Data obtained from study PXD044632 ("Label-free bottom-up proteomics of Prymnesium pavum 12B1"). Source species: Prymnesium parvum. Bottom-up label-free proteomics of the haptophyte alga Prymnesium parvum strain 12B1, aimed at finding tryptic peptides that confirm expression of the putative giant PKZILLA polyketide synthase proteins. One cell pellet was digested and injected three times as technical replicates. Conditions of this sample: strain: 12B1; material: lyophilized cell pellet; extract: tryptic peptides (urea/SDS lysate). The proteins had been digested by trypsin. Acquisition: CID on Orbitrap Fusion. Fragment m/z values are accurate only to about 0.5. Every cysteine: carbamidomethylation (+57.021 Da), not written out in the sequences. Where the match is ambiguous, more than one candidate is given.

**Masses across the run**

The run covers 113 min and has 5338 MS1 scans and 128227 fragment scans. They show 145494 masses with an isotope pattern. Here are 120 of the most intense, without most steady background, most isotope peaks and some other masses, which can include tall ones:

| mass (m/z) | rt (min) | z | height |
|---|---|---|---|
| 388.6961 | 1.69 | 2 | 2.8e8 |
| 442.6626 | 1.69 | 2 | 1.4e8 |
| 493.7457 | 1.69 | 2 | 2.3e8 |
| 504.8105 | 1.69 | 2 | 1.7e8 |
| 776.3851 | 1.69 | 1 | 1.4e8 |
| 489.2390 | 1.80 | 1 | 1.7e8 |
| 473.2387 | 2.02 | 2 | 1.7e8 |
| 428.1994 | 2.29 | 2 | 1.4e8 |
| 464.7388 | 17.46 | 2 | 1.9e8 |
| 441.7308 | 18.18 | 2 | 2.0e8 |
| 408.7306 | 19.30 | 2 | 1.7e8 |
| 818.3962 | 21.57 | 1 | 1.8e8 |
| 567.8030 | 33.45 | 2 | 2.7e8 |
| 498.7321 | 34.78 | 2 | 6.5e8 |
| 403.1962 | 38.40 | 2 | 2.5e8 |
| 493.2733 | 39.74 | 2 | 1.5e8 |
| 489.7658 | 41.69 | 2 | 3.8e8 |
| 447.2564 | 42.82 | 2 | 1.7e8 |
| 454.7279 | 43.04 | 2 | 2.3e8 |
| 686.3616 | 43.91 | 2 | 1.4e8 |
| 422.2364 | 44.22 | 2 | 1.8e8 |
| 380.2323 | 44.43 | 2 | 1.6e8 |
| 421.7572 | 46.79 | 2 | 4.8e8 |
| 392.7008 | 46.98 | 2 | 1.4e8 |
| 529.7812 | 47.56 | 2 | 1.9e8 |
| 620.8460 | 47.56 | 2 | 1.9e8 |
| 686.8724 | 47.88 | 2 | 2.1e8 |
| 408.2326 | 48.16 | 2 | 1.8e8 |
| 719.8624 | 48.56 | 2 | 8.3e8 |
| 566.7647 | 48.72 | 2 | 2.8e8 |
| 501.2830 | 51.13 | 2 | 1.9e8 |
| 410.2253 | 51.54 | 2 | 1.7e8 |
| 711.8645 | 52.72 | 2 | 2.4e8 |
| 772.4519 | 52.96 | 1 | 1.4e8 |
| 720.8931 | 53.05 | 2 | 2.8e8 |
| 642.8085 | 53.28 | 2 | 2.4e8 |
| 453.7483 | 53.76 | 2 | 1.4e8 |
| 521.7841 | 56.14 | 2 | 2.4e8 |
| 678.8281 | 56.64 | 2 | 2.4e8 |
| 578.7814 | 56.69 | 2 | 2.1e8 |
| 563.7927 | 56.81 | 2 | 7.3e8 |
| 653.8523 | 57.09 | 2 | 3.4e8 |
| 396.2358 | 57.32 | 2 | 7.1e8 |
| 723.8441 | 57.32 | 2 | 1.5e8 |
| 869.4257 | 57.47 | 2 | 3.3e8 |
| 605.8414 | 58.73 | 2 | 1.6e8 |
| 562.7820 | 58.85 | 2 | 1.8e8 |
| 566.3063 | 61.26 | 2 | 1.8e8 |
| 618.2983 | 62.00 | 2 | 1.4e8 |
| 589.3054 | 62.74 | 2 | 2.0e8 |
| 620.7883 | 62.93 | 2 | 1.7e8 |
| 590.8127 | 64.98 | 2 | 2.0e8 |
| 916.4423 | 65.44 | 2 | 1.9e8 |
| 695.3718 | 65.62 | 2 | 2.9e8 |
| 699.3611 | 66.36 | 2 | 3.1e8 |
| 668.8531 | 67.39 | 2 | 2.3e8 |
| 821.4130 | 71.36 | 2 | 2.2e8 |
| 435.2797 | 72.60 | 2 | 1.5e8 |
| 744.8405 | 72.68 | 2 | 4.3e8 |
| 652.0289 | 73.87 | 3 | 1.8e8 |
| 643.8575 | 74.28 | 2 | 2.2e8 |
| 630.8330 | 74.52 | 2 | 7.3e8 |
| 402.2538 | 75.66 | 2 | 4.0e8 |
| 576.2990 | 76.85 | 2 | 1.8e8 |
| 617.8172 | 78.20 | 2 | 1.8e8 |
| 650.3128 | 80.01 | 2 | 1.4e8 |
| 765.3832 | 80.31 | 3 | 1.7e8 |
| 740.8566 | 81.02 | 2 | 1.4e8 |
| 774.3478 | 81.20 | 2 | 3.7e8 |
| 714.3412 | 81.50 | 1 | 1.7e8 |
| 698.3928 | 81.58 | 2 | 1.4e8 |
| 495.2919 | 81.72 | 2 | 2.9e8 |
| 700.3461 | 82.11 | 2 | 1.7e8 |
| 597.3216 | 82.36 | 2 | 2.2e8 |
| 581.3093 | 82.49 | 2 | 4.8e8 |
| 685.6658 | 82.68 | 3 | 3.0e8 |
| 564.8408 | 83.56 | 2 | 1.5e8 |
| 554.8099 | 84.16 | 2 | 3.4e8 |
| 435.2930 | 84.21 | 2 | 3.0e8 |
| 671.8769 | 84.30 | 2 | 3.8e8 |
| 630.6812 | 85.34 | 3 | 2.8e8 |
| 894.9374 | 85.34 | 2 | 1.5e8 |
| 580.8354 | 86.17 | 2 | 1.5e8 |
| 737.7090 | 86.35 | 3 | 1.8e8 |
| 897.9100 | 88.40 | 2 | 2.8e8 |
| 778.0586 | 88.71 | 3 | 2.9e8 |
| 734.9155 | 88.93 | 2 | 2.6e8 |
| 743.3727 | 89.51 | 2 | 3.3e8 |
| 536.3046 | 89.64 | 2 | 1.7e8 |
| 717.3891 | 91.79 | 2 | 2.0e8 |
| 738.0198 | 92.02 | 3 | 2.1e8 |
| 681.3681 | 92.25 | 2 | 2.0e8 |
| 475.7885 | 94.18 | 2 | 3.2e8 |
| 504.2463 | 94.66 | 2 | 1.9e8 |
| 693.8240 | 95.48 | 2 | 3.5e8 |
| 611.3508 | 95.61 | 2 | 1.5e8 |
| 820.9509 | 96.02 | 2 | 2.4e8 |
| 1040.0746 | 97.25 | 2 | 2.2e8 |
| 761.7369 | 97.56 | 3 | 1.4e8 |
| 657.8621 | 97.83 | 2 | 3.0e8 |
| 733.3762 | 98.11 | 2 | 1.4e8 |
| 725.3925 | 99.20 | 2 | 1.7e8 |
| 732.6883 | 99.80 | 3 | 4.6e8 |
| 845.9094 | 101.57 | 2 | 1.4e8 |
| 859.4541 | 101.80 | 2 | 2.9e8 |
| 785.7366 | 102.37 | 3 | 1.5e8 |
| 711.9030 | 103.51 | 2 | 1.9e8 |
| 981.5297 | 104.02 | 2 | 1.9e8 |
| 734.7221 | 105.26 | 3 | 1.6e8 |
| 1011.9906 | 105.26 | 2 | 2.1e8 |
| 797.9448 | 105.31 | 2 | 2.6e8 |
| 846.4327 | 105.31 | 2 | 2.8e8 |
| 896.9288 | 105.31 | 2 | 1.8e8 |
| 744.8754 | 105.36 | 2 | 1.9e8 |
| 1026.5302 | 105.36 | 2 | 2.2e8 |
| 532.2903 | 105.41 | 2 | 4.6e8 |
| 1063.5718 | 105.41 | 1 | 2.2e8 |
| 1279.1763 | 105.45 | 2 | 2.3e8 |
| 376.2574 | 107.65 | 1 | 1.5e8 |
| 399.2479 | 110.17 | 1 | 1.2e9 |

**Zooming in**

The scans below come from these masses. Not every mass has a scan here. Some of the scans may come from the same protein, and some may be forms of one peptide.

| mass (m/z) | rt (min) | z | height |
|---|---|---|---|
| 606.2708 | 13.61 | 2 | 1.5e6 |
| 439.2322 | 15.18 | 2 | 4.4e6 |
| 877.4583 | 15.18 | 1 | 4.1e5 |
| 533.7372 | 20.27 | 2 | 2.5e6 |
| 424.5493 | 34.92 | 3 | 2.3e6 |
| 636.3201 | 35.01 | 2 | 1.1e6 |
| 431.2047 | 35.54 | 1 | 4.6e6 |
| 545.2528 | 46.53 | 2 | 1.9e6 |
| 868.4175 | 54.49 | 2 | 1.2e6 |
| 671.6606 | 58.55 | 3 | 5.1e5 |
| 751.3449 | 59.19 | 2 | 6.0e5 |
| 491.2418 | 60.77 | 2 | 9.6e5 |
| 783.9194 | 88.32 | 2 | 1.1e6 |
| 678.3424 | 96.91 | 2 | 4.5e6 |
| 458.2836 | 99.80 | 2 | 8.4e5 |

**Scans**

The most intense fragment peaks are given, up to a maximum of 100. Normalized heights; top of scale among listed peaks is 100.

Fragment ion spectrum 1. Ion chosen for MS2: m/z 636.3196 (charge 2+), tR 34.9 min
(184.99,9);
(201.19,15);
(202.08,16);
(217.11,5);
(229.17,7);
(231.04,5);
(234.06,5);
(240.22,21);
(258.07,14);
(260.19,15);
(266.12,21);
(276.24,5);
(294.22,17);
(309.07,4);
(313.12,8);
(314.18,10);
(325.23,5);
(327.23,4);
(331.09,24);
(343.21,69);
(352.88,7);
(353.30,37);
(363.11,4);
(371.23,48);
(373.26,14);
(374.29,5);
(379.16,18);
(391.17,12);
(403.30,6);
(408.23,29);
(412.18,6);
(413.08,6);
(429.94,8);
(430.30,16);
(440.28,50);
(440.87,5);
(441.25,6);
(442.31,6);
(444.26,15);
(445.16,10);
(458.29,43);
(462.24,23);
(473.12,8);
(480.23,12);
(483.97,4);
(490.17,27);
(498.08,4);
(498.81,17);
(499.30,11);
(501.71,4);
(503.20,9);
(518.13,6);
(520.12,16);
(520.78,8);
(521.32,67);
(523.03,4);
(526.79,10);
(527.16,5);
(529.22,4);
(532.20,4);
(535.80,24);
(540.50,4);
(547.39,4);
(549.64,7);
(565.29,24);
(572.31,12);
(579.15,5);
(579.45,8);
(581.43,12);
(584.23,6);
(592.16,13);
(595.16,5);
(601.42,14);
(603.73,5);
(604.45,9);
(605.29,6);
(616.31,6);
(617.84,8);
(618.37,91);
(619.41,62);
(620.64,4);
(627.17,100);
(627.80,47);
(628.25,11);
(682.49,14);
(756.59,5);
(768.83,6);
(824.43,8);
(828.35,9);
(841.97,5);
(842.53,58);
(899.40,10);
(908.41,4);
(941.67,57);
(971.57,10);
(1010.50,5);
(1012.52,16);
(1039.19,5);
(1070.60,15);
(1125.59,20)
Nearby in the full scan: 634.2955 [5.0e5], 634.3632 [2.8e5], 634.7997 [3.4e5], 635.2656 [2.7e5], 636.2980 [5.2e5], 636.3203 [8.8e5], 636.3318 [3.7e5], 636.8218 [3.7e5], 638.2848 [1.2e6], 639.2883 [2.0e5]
Possible identities:
1. NSEVCTHALLK [99%]
Interpreted peaks: y2 = 260.19, y3 = 373.26, y4 = 444.26, y5 = 581.43, y6 = 682.49, y7 = 842.53, y8 = 941.67, y9 = 1070.60, y9^2 = 535.80, y10^2 = 579.45, b2 = 202.08, b3 = 331.09, b4 = 430.30, b7 = 828.35, b8 = 899.40, b9 = 1012.52, b10 = 1125.59, y7-H2O = 824.43, b3-H2O = 313.12, b3-NH3 = 314.18, b4-H2O = 412.18, b5-H2O = 572.31, parent-H2O^2 = 627.17, y3 M+1 = 374.29

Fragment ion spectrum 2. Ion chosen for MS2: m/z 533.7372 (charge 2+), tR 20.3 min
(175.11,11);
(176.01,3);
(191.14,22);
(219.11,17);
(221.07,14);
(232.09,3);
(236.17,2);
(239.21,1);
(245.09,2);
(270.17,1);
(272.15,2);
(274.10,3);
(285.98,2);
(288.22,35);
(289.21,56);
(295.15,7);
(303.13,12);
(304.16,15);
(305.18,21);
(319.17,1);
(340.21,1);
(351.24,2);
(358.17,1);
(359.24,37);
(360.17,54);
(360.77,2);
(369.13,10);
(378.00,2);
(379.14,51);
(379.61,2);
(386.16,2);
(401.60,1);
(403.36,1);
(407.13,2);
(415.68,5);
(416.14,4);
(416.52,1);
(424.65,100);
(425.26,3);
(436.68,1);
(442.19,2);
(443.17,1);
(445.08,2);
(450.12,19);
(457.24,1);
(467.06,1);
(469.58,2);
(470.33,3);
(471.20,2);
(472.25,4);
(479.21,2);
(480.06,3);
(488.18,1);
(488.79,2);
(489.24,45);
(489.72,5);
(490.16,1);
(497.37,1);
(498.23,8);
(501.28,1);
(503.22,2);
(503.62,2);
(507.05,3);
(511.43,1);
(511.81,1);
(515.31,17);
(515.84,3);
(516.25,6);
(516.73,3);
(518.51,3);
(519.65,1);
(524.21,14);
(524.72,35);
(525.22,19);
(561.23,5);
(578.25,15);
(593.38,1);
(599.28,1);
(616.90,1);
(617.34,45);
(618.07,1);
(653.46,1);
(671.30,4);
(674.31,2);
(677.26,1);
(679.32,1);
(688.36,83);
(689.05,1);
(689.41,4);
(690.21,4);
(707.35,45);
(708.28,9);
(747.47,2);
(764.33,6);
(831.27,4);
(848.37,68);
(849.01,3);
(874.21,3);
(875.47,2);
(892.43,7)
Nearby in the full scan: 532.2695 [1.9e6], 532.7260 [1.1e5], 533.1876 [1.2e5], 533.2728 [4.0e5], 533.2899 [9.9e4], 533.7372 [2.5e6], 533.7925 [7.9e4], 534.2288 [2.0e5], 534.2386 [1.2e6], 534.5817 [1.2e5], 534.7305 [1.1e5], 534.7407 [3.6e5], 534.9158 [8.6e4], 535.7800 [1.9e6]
Possible identities:
1. AFCAQEGQR [99%]
Interpreted peaks: y1 = 175.11, y2 = 303.13, y3 = 360.17, y4 = 489.24, y4^2 = 245.09, y5 = 617.34, y6 = 688.36, y7 = 848.37, y7^2 = 424.65, y8^2 = 498.23, b2 = 219.11, b3 = 379.14, b4 = 450.12, b5 = 578.25, b6 = 707.35, b7 = 764.33, b8 = 892.43, y4-NH3 = 472.25, y6-NH3 = 671.30, y7-NH3 = 831.27, b5-NH3 = 561.23, a2 = 191.14, parent-H2O^2 = 524.72, b6 M+1 = 708.28

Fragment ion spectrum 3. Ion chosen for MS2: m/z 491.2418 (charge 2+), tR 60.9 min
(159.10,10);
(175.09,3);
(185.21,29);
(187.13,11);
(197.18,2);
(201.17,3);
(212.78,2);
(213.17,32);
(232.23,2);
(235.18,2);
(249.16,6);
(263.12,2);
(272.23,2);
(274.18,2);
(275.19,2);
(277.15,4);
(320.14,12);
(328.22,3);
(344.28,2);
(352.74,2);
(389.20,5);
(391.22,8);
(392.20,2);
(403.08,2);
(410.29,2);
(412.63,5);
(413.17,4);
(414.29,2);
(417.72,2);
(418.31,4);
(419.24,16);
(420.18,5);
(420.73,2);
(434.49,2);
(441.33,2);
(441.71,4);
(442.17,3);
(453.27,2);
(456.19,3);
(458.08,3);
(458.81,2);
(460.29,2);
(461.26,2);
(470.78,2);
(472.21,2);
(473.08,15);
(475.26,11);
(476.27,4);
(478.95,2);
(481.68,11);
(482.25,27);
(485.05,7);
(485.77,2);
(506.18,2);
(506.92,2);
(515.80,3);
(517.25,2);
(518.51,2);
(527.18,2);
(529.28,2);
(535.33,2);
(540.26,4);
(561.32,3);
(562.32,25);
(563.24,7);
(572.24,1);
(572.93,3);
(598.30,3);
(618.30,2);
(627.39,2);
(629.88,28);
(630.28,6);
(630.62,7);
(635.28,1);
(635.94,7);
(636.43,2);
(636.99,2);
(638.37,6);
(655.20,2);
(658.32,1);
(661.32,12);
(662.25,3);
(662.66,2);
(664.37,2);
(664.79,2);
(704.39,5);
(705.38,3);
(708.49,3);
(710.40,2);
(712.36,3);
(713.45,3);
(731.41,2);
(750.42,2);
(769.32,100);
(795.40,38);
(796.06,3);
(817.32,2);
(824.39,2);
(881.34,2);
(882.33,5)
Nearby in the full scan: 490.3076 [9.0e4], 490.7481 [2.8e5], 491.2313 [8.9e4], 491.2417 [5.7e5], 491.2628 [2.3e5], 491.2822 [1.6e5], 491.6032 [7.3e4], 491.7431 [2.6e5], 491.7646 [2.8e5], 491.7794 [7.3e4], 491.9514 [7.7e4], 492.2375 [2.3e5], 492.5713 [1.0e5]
Possible identities:
1. VIGGDSMFR [90%]
Interpreted peaks: y1 = 175.09, y4 = 540.26, y6 = 712.36, y7 = 769.32, y8 = 882.33, b2 = 213.17, b5 = 442.17, a2 = 185.21, parent-H2O^2 = 482.25

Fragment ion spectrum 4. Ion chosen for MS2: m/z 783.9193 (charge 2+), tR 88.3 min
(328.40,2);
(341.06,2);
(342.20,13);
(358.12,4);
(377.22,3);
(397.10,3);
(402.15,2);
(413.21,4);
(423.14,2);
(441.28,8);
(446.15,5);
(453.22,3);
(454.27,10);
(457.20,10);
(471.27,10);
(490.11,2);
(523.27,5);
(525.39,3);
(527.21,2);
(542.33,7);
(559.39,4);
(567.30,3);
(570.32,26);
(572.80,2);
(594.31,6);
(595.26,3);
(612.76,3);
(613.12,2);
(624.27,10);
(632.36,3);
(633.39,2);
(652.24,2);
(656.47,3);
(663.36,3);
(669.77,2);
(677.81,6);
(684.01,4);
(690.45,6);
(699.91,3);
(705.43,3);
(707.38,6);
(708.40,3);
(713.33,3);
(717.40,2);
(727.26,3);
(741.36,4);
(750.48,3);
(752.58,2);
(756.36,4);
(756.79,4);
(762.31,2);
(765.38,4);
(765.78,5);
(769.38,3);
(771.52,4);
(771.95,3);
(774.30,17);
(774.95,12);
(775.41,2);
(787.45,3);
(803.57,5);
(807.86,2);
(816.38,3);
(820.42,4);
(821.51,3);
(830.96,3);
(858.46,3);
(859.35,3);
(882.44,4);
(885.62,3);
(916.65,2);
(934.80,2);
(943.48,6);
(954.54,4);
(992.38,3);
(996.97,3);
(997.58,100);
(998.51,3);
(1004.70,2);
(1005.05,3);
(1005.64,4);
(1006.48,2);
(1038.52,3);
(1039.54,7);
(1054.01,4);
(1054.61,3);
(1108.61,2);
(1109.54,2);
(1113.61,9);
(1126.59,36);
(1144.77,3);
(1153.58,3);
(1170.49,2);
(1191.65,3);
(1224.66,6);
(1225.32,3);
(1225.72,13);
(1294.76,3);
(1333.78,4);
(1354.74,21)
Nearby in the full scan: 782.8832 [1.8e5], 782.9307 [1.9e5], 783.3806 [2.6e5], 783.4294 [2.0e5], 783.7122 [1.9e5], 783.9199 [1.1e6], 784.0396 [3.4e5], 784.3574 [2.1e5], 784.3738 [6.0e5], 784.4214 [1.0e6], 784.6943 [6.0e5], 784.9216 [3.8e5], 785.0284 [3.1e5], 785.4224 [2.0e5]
Possible identities:
1. IVEVEPIYGIGYSK [99%]
Interpreted peaks: y4 = 454.27, y5 = 567.30, y6 = 624.27, y7 = 787.45, y9 = 997.58, y10 = 1126.59, y11 = 1225.72, y12 = 1354.74, b3 = 342.20, b4 = 441.28, b5 = 570.32, b8 = 943.48, b10 = 1113.61, b12 = 1333.78, y7-H2O = 769.38, y8-H2O = 882.44, y10-H2O = 1108.61, y10-NH3 = 1109.54, a5 = 542.33, parent-H2O^2 = 774.95, y9 M+1 = 998.51

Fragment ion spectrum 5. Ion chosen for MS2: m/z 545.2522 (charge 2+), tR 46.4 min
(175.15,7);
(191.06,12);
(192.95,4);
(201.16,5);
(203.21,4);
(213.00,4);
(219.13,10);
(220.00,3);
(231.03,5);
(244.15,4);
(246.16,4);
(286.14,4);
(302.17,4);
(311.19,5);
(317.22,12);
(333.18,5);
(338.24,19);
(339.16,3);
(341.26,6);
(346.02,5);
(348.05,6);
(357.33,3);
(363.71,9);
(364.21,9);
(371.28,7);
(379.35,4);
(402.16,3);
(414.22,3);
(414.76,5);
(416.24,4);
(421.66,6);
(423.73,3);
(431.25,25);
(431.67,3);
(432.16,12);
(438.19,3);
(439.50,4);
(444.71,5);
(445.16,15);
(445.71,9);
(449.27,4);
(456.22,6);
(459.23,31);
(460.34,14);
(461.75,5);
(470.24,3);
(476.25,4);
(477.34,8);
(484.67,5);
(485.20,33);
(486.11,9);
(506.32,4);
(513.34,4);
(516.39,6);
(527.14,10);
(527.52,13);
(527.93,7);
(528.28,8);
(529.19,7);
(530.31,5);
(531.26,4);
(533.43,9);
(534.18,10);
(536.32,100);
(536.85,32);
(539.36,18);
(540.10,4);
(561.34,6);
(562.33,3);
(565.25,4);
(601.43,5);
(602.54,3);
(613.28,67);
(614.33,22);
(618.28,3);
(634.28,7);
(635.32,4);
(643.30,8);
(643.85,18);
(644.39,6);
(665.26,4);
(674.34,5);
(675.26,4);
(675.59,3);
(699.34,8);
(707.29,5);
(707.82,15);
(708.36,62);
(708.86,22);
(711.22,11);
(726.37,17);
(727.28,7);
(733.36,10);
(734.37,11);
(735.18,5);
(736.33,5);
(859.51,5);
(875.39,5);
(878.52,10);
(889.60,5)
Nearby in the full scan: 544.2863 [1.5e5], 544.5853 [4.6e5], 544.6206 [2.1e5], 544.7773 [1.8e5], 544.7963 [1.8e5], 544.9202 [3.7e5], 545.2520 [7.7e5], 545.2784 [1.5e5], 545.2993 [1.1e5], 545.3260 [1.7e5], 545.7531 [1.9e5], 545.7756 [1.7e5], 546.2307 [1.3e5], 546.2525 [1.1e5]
Possible identities:
1. EAYIQM(ox)YR [99%]
Interpreted peaks: y1 = 175.15, y2 = 338.24, y3 = 485.20, y4 = 613.28, y5 = 726.37, y5^2 = 363.71, y6^2 = 445.16, b2 = 201.16, b3 = 364.21, b4 = 477.34, b4-H2O = 459.23, b6-H2O = 734.37, parent-H2O^2 = 536.32, y3 M+1 = 486.11, y4 M+1 = 614.33, y5 M+1 = 727.28

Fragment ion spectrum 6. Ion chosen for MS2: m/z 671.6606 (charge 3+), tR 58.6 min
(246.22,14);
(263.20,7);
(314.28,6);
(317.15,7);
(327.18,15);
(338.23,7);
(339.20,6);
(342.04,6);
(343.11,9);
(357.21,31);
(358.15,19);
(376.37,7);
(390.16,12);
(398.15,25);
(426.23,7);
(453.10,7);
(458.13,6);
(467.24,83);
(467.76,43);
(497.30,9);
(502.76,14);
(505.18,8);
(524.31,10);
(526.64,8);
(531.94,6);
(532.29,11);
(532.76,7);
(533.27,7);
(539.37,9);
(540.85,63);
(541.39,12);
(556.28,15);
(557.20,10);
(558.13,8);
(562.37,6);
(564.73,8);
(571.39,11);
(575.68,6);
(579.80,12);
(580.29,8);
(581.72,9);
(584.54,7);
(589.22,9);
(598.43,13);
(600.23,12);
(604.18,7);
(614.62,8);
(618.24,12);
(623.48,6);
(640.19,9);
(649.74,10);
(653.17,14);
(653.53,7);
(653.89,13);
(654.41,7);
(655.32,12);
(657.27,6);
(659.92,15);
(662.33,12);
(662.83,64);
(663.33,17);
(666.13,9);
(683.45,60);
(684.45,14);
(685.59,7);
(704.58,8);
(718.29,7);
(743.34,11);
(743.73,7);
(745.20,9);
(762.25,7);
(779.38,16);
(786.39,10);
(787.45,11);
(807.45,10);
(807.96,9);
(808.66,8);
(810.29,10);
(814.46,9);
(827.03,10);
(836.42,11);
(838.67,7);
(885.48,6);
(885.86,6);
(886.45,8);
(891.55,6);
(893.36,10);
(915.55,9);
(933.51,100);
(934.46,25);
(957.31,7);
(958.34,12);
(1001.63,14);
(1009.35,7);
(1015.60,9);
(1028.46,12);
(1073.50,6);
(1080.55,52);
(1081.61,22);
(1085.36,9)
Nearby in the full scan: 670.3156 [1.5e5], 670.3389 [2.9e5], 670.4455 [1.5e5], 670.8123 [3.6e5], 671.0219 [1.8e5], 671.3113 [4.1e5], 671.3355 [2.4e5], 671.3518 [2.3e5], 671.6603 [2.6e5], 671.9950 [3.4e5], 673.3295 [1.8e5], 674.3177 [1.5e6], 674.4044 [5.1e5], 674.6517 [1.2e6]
Possible identities:
1. RAELNVPNDAPGPGTYDAR [99%]
Interpreted peaks: y2 = 246.22, y4 = 524.31, y7 = 779.38, y8 = 836.42, y9 = 933.51, y9^2 = 467.24, y10^2 = 502.76, b3 = 357.21, b6 = 683.45, b10 = 1080.55, b10^2 = 540.85, b16^2 = 827.03, b6 M+1 = 684.45, y9 M+1 = 934.46, b10 M+1 = 1081.61

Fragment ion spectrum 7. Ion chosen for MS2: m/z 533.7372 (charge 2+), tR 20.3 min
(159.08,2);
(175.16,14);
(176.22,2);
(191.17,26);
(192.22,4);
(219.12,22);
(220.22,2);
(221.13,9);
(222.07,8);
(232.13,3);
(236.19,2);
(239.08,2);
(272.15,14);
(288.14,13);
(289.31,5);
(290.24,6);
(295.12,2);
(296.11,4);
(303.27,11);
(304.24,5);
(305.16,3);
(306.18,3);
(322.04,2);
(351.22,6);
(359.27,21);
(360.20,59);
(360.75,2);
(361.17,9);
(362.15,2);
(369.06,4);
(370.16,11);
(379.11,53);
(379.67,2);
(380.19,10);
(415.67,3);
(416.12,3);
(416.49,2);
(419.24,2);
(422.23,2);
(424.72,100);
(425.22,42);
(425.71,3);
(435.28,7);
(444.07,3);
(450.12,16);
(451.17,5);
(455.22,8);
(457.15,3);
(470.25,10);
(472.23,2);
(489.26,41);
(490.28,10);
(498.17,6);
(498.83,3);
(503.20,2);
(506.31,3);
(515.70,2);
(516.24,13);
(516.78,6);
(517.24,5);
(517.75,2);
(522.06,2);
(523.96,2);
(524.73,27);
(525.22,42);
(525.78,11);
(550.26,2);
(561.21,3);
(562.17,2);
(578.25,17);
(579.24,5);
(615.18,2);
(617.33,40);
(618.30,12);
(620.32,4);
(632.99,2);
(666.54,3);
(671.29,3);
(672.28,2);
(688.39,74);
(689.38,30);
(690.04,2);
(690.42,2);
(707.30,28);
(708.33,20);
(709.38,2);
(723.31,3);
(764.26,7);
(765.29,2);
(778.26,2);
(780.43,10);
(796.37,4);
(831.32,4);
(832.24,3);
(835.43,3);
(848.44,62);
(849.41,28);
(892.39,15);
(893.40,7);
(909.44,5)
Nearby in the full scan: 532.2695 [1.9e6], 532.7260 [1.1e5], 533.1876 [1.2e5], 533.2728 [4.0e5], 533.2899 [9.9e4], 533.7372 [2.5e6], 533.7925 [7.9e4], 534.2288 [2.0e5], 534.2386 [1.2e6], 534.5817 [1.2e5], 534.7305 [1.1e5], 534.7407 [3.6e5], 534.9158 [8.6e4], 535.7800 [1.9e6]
Same precursor as scan 2 and at about the same time. The peaks in common include that scan's y1, y2, y3, y4, y5, y6, y7 and y7^2.
Possible identities:
1. AFCAQEGQR [99%]
Interpreted peaks: y1 = 175.16, y2 = 303.27, y3 = 360.20, y4 = 489.26, y5 = 617.33, y6 = 688.39, y7 = 848.44, y7^2 = 424.72, b2 = 219.12, b3 = 379.11, b4 = 450.12, b5 = 578.25, b6 = 707.30, b7 = 764.26, b8 = 892.39, y4-NH3 = 472.23, y6-NH3 = 671.29, y7-NH3 = 831.32, b5-NH3 = 561.21, a2 = 191.17, a3 = 351.22, a4 = 422.23, a5 = 550.26, parent-H2O^2 = 525.22, b4 M+1 = 451.17, y4 M+1 = 490.28, b5 M+1 = 579.24, y5 M+1 = 618.30, y6 M+1 = 689.38, b7 M+1 = 765.29, y7-NH3 M+1 = 832.24, y7 M+1 = 849.41, b8 M+1 = 893.40

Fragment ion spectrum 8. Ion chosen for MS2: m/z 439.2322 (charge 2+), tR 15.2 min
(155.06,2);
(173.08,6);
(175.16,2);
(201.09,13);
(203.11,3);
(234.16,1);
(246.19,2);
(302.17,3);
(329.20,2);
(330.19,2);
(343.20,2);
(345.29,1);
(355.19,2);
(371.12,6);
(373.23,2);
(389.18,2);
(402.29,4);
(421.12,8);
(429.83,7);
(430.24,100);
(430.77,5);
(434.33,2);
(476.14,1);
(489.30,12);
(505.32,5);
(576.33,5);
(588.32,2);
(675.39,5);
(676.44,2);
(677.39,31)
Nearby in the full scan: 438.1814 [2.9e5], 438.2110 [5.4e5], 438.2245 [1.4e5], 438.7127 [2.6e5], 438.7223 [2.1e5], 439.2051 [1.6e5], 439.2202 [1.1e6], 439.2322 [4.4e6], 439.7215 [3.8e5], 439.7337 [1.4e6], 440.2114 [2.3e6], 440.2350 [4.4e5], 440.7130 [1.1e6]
Possible identities:
1. AETAASLSK [99%]
Interpreted peaks: y2 = 234.16, y4 = 434.33, y5 = 505.32, y6 = 576.33, y7 = 677.39, b2 = 201.09, b3 = 302.17, b4 = 373.23, y3-H2O = 329.20, b4-H2O = 355.19, a2 = 173.08, parent-H2O^2 = 430.24

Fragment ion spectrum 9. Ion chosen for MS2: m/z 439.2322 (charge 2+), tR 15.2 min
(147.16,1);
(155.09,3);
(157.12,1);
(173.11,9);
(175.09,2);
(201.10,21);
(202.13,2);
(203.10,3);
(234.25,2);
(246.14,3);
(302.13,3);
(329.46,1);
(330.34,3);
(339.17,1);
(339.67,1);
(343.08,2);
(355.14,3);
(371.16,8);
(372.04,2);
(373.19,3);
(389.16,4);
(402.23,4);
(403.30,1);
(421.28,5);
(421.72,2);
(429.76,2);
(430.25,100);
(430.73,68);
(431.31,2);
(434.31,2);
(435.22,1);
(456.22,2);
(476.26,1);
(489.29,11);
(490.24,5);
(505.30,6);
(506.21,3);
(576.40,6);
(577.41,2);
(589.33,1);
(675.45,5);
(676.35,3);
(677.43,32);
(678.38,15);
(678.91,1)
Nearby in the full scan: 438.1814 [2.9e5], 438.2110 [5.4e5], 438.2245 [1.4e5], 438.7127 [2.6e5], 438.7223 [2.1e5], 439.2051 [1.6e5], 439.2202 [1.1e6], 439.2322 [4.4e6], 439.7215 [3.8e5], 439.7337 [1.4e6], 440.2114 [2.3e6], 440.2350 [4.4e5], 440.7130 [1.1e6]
The same precursor as scan 8 and at about the same time. Recurring here: that scan's b2, b3, b4, y4, y5, y6 and y7.
Possible identities:
1. AETAASLSK [99%]
Interpreted peaks: y1 = 147.16, y4 = 434.31, y5 = 505.30, y6 = 576.40, y7 = 677.43, b2 = 201.10, b3 = 302.13, b4 = 373.19, b4-H2O = 355.14, a2 = 173.11, parent-H2O^2 = 430.25, y5 M+1 = 506.21, y6 M+1 = 577.41, y7 M+1 = 678.38

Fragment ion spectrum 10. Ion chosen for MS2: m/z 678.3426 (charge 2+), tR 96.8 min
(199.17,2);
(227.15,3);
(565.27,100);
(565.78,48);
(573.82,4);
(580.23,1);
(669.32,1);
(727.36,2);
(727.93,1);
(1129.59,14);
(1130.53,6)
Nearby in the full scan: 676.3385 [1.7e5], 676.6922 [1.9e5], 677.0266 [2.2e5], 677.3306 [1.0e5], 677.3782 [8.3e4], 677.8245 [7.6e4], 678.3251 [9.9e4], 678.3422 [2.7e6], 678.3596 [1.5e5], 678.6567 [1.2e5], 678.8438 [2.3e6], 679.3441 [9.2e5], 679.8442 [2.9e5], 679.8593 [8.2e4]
Possible identities:
1. LLPCQTFAFMK [60%]
Interpreted peaks: y9 = 1129.59, y9^2 = 565.27, b2 = 227.15, y6-NH3 = 727.36, a2 = 199.17, y9 M+1 = 1130.53

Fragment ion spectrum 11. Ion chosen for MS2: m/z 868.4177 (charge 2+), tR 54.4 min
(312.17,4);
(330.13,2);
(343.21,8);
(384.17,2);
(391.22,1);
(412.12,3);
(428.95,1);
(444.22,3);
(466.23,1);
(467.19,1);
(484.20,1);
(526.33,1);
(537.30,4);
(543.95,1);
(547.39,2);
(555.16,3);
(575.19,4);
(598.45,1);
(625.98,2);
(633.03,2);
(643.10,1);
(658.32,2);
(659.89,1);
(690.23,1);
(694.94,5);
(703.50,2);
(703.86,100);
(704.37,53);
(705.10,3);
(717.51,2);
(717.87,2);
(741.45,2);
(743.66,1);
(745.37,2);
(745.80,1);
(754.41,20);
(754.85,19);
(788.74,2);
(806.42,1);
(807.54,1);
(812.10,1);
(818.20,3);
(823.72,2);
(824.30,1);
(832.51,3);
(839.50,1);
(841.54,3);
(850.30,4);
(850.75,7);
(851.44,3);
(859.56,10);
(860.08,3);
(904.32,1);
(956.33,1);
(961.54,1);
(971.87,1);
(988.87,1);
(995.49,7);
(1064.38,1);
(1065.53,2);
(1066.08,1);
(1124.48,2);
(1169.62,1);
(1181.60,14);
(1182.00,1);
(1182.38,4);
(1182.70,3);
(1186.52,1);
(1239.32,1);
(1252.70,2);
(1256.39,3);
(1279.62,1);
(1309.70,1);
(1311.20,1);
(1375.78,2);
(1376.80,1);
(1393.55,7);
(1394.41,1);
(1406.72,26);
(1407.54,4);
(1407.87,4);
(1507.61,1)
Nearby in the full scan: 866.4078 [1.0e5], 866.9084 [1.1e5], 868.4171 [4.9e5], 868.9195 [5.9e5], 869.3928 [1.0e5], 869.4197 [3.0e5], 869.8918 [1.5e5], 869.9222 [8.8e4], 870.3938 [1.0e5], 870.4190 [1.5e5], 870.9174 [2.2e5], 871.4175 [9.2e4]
Possible identities:
1. EVTPGAGEYDTTATPVK [99%]
Interpreted peaks: y3 = 343.21, y4 = 444.22, y8 = 832.51, y9 = 995.49, y11 = 1181.60, y12 = 1252.70, y14 = 1406.72, y14^2 = 703.86, y15^2 = 754.41, b6 = 555.16, b8 = 741.45, b14 = 1393.55, y14-H2O^2 = 694.94, y15-H2O^2 = 745.37, b3-H2O = 312.17, b6-H2O = 537.30, parent-H2O^2 = 859.56, b14 M+1 = 1394.41, y14 M+1 = 1407.54

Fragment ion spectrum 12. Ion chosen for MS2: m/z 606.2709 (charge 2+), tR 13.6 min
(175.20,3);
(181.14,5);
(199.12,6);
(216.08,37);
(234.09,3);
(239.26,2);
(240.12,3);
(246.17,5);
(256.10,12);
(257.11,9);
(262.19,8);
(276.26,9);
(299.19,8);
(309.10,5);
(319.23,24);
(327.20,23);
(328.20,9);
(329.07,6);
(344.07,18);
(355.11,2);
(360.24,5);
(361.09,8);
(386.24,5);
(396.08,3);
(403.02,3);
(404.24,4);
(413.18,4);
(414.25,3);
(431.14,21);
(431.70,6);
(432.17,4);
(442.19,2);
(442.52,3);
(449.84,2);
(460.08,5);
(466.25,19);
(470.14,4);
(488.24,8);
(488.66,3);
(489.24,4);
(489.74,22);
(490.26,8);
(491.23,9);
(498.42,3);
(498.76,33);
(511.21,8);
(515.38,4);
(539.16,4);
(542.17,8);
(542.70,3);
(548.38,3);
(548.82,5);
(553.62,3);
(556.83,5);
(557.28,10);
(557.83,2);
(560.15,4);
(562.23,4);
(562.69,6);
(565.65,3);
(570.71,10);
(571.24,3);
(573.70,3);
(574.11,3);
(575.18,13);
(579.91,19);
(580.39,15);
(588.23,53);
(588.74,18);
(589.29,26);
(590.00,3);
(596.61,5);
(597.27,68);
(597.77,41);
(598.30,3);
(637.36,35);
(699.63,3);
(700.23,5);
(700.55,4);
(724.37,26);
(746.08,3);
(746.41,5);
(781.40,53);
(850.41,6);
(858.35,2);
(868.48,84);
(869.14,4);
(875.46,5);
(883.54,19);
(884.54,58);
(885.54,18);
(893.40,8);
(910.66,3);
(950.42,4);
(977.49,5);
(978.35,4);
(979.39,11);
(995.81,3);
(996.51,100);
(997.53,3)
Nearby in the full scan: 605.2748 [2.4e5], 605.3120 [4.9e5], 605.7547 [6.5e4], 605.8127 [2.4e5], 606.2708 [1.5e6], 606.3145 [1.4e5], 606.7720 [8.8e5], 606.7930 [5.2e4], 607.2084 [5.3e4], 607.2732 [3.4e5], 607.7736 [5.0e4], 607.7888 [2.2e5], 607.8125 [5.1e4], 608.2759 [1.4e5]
Possible identities:
1. SQQSGSGNFGSR [99%]
Interpreted peaks: y1 = 175.20, y2 = 262.19, y3 = 319.23, y4 = 466.25, y5 = 580.39, y6 = 637.36, y7 = 724.37, y8 = 781.40, y9 = 868.48, y10 = 996.51, y10^2 = 498.76, b2 = 216.08, b3 = 344.07, b4 = 431.14, b5 = 488.24, b6 = 575.18, b8 = 746.41, b9 = 893.40, b10 = 950.42, y9-H2O = 850.41, y10-NH3 = 979.39, b2-NH3 = 199.12, b3-NH3 = 327.20, b4-H2O = 413.18, b5-H2O = 470.14, b6-H2O = 557.28, b9-H2O = 875.46, parent-H2O^2 = 597.27, y10 M+1 = 997.53

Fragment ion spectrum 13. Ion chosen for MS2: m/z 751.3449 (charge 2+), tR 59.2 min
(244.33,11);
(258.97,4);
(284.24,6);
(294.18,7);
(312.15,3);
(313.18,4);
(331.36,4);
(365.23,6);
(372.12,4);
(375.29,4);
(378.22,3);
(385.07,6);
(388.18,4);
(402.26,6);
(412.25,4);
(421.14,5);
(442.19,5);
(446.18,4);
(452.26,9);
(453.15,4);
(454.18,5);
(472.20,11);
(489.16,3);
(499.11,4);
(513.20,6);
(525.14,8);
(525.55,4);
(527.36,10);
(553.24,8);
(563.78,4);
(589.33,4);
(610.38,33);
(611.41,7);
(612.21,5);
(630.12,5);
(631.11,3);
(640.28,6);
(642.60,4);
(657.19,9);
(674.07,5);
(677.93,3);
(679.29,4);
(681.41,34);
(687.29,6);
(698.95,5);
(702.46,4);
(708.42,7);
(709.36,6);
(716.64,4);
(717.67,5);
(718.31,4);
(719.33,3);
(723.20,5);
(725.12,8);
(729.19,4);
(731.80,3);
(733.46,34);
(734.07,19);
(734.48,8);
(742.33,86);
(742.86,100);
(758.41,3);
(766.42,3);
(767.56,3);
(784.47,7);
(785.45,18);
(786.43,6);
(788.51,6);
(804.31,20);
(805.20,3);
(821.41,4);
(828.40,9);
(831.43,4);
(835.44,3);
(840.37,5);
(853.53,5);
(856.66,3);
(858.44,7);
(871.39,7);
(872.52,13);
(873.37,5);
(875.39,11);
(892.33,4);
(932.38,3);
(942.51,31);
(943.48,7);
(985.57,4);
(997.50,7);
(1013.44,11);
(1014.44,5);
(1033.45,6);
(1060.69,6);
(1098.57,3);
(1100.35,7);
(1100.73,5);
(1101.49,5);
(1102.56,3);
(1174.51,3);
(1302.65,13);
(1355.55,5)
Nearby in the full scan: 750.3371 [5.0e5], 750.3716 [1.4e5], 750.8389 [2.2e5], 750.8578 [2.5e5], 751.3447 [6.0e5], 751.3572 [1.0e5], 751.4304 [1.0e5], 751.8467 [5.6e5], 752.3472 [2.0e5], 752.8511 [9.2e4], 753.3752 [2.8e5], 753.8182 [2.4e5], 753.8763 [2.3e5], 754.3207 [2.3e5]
Possible identities:
1. QASDSANFAGTSAFK [99%]
Interpreted peaks: y2 = 294.18, y3 = 365.23, y4 = 452.26, y5 = 553.24, y6 = 610.38, y7 = 681.41, y8 = 828.40, y9 = 942.51, y10 = 1013.44, y13 = 1302.65, b4 = 402.26, b5 = 489.16, b8 = 821.41, b9 = 892.33, b4-NH3 = 385.07, b5-NH3 = 472.20, b7-NH3 = 657.19, b8-NH3 = 804.31, b9-NH3 = 875.39, b10-NH3 = 932.38, b11-NH3 = 1033.45, parent-H2O^2 = 742.33, y6 M+1 = 611.41, b8-NH3 M+1 = 805.20, y9 M+1 = 943.48, y10 M+1 = 1014.44

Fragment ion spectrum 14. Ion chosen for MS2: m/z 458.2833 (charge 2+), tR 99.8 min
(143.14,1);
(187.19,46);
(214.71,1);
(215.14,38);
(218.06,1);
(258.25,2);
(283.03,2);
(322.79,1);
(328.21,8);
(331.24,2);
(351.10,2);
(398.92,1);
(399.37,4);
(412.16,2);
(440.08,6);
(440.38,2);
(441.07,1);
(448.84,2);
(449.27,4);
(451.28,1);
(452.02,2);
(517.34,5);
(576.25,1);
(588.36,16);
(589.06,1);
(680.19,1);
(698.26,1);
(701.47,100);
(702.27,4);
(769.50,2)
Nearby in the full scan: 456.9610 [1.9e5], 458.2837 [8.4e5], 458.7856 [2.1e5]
Possible identities:
1. TLLAWLAK [99%]
Interpreted peaks: y3 = 331.24, y4 = 517.34, y5 = 588.36, y6 = 701.47, y6^2 = 351.10, b2 = 215.14, b3 = 328.21, b4 = 399.37, b7 = 769.50, a2 = 187.19, parent-H2O^2 = 449.27, y6 M+1 = 702.27

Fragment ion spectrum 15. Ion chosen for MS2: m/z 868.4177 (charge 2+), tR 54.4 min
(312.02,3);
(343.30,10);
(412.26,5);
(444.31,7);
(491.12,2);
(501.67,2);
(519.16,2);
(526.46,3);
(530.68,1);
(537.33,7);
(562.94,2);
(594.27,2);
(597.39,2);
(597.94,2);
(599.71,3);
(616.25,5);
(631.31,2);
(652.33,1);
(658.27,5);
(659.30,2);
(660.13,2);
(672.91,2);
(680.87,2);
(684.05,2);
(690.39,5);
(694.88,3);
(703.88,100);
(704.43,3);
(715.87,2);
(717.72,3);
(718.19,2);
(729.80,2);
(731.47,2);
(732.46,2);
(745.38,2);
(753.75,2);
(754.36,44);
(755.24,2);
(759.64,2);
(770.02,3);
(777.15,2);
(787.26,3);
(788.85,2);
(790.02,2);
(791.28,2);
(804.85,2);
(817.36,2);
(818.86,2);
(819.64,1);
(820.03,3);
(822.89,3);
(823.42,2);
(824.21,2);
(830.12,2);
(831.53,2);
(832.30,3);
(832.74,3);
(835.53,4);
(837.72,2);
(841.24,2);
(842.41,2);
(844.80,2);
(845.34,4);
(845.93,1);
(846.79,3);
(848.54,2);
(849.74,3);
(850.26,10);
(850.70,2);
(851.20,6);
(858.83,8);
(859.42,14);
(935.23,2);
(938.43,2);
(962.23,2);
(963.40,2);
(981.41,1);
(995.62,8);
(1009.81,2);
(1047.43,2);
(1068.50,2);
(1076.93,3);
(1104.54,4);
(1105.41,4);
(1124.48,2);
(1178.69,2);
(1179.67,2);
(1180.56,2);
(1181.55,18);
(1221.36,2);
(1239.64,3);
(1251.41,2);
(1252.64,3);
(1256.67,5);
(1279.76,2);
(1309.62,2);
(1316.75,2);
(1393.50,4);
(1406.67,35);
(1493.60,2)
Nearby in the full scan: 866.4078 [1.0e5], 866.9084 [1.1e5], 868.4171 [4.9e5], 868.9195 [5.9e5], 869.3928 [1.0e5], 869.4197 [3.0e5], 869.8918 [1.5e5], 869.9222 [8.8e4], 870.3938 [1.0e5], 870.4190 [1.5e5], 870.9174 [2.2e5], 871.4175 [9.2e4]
Same precursor as scan 11 and at about the same time. Shared peaks include scan 11's y4, y8, y9, y11, y12, y14, y14^2 and y15^2.
Possible identities:
1. EVTPGAGEYDTTATPVK [99%]
Interpreted peaks: y3 = 343.30, y4 = 444.31, y6 = 616.25, y8 = 832.30, y9 = 995.62, y10 = 1124.48, y11 = 1181.55, y12 = 1252.64, y14 = 1406.67, y14^2 = 703.88, y15^2 = 754.36, b14 = 1393.50, b3-H2O = 312.02, b6-H2O = 537.33, parent-H2O^2 = 859.42

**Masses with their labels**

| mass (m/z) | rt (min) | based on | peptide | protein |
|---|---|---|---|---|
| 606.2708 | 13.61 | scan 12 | SQQSGSGNFGSR | Flagellar associated protein (A0AB34K3N6) |
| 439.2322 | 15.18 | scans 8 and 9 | AETAASLSK | PSI-F (A0AB34KCF5) |
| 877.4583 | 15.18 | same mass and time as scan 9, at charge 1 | AETAASLSK | PSI-F (A0AB34KCF5) |
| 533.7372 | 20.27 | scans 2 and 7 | AFCAQEGQR | PSI-F (A0AB34KCF5) |
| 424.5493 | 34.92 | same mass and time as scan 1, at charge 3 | NSEVCTHALLK | PSI-F (A0AB34KCF5) |
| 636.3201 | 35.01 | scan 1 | NSEVCTHALLK | PSI-F (A0AB34KCF5) |
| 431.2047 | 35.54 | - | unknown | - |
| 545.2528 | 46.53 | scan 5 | EAYIQM(ox)YR | PSI-F (A0AB34KCF5) |
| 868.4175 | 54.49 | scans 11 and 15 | EVTPGAGEYDTTATPVK | Flagellar associated protein (A0AB34K3N6) |
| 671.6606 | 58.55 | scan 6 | RAELNVPNDAPGPGTYDAR | Flagellar associated protein (A0AB34K3N6) |
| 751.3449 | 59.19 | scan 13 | QASDSANFAGTSAFK | Flagellar associated protein (A0AB34K3N6) |
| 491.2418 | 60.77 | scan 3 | VIGGDSMFR | Flagellar associated protein (A0AB34K3N6) |
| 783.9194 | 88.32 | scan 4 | IVEVEPIYGIGYSK | Cyclopropane-fatty-acyl-phospholipid synthase (A0AB34ILR9) |
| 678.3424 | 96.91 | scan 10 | LLPCQTFAFMK (uncertain) | PSI-F (A0AB34KCF5), if the peptide is right |
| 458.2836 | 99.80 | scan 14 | TLLAWLAK | Cyclopropane-fatty-acyl-phospholipid synthase (A0AB34ILR9) |

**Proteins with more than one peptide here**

- Scans 1, 2, 5, 7, 8 and 9: 4 peptides of PSI-F (AB1Y20_001392, A0AB34KCF5). These scans cover residues 39-47 and 114-141 of its 148 residues. Scan 10 may belong here too.
- Scans 3, 6, 11, 12, 13 and 15: 5 peptides of Flagellar associated protein (AB1Y20_010178, A0AB34K3N6). These scans cover residues 101-112, 159-184, 256-270 and 323-341 of its 654 residues.
- Scans 4 and 14: 2 peptides of Cyclopropane-fatty-acyl-phospholipid synthase (AB1Y20_011398, A0AB34ILR9). These scans cover residues 275-296 of its 345 residues.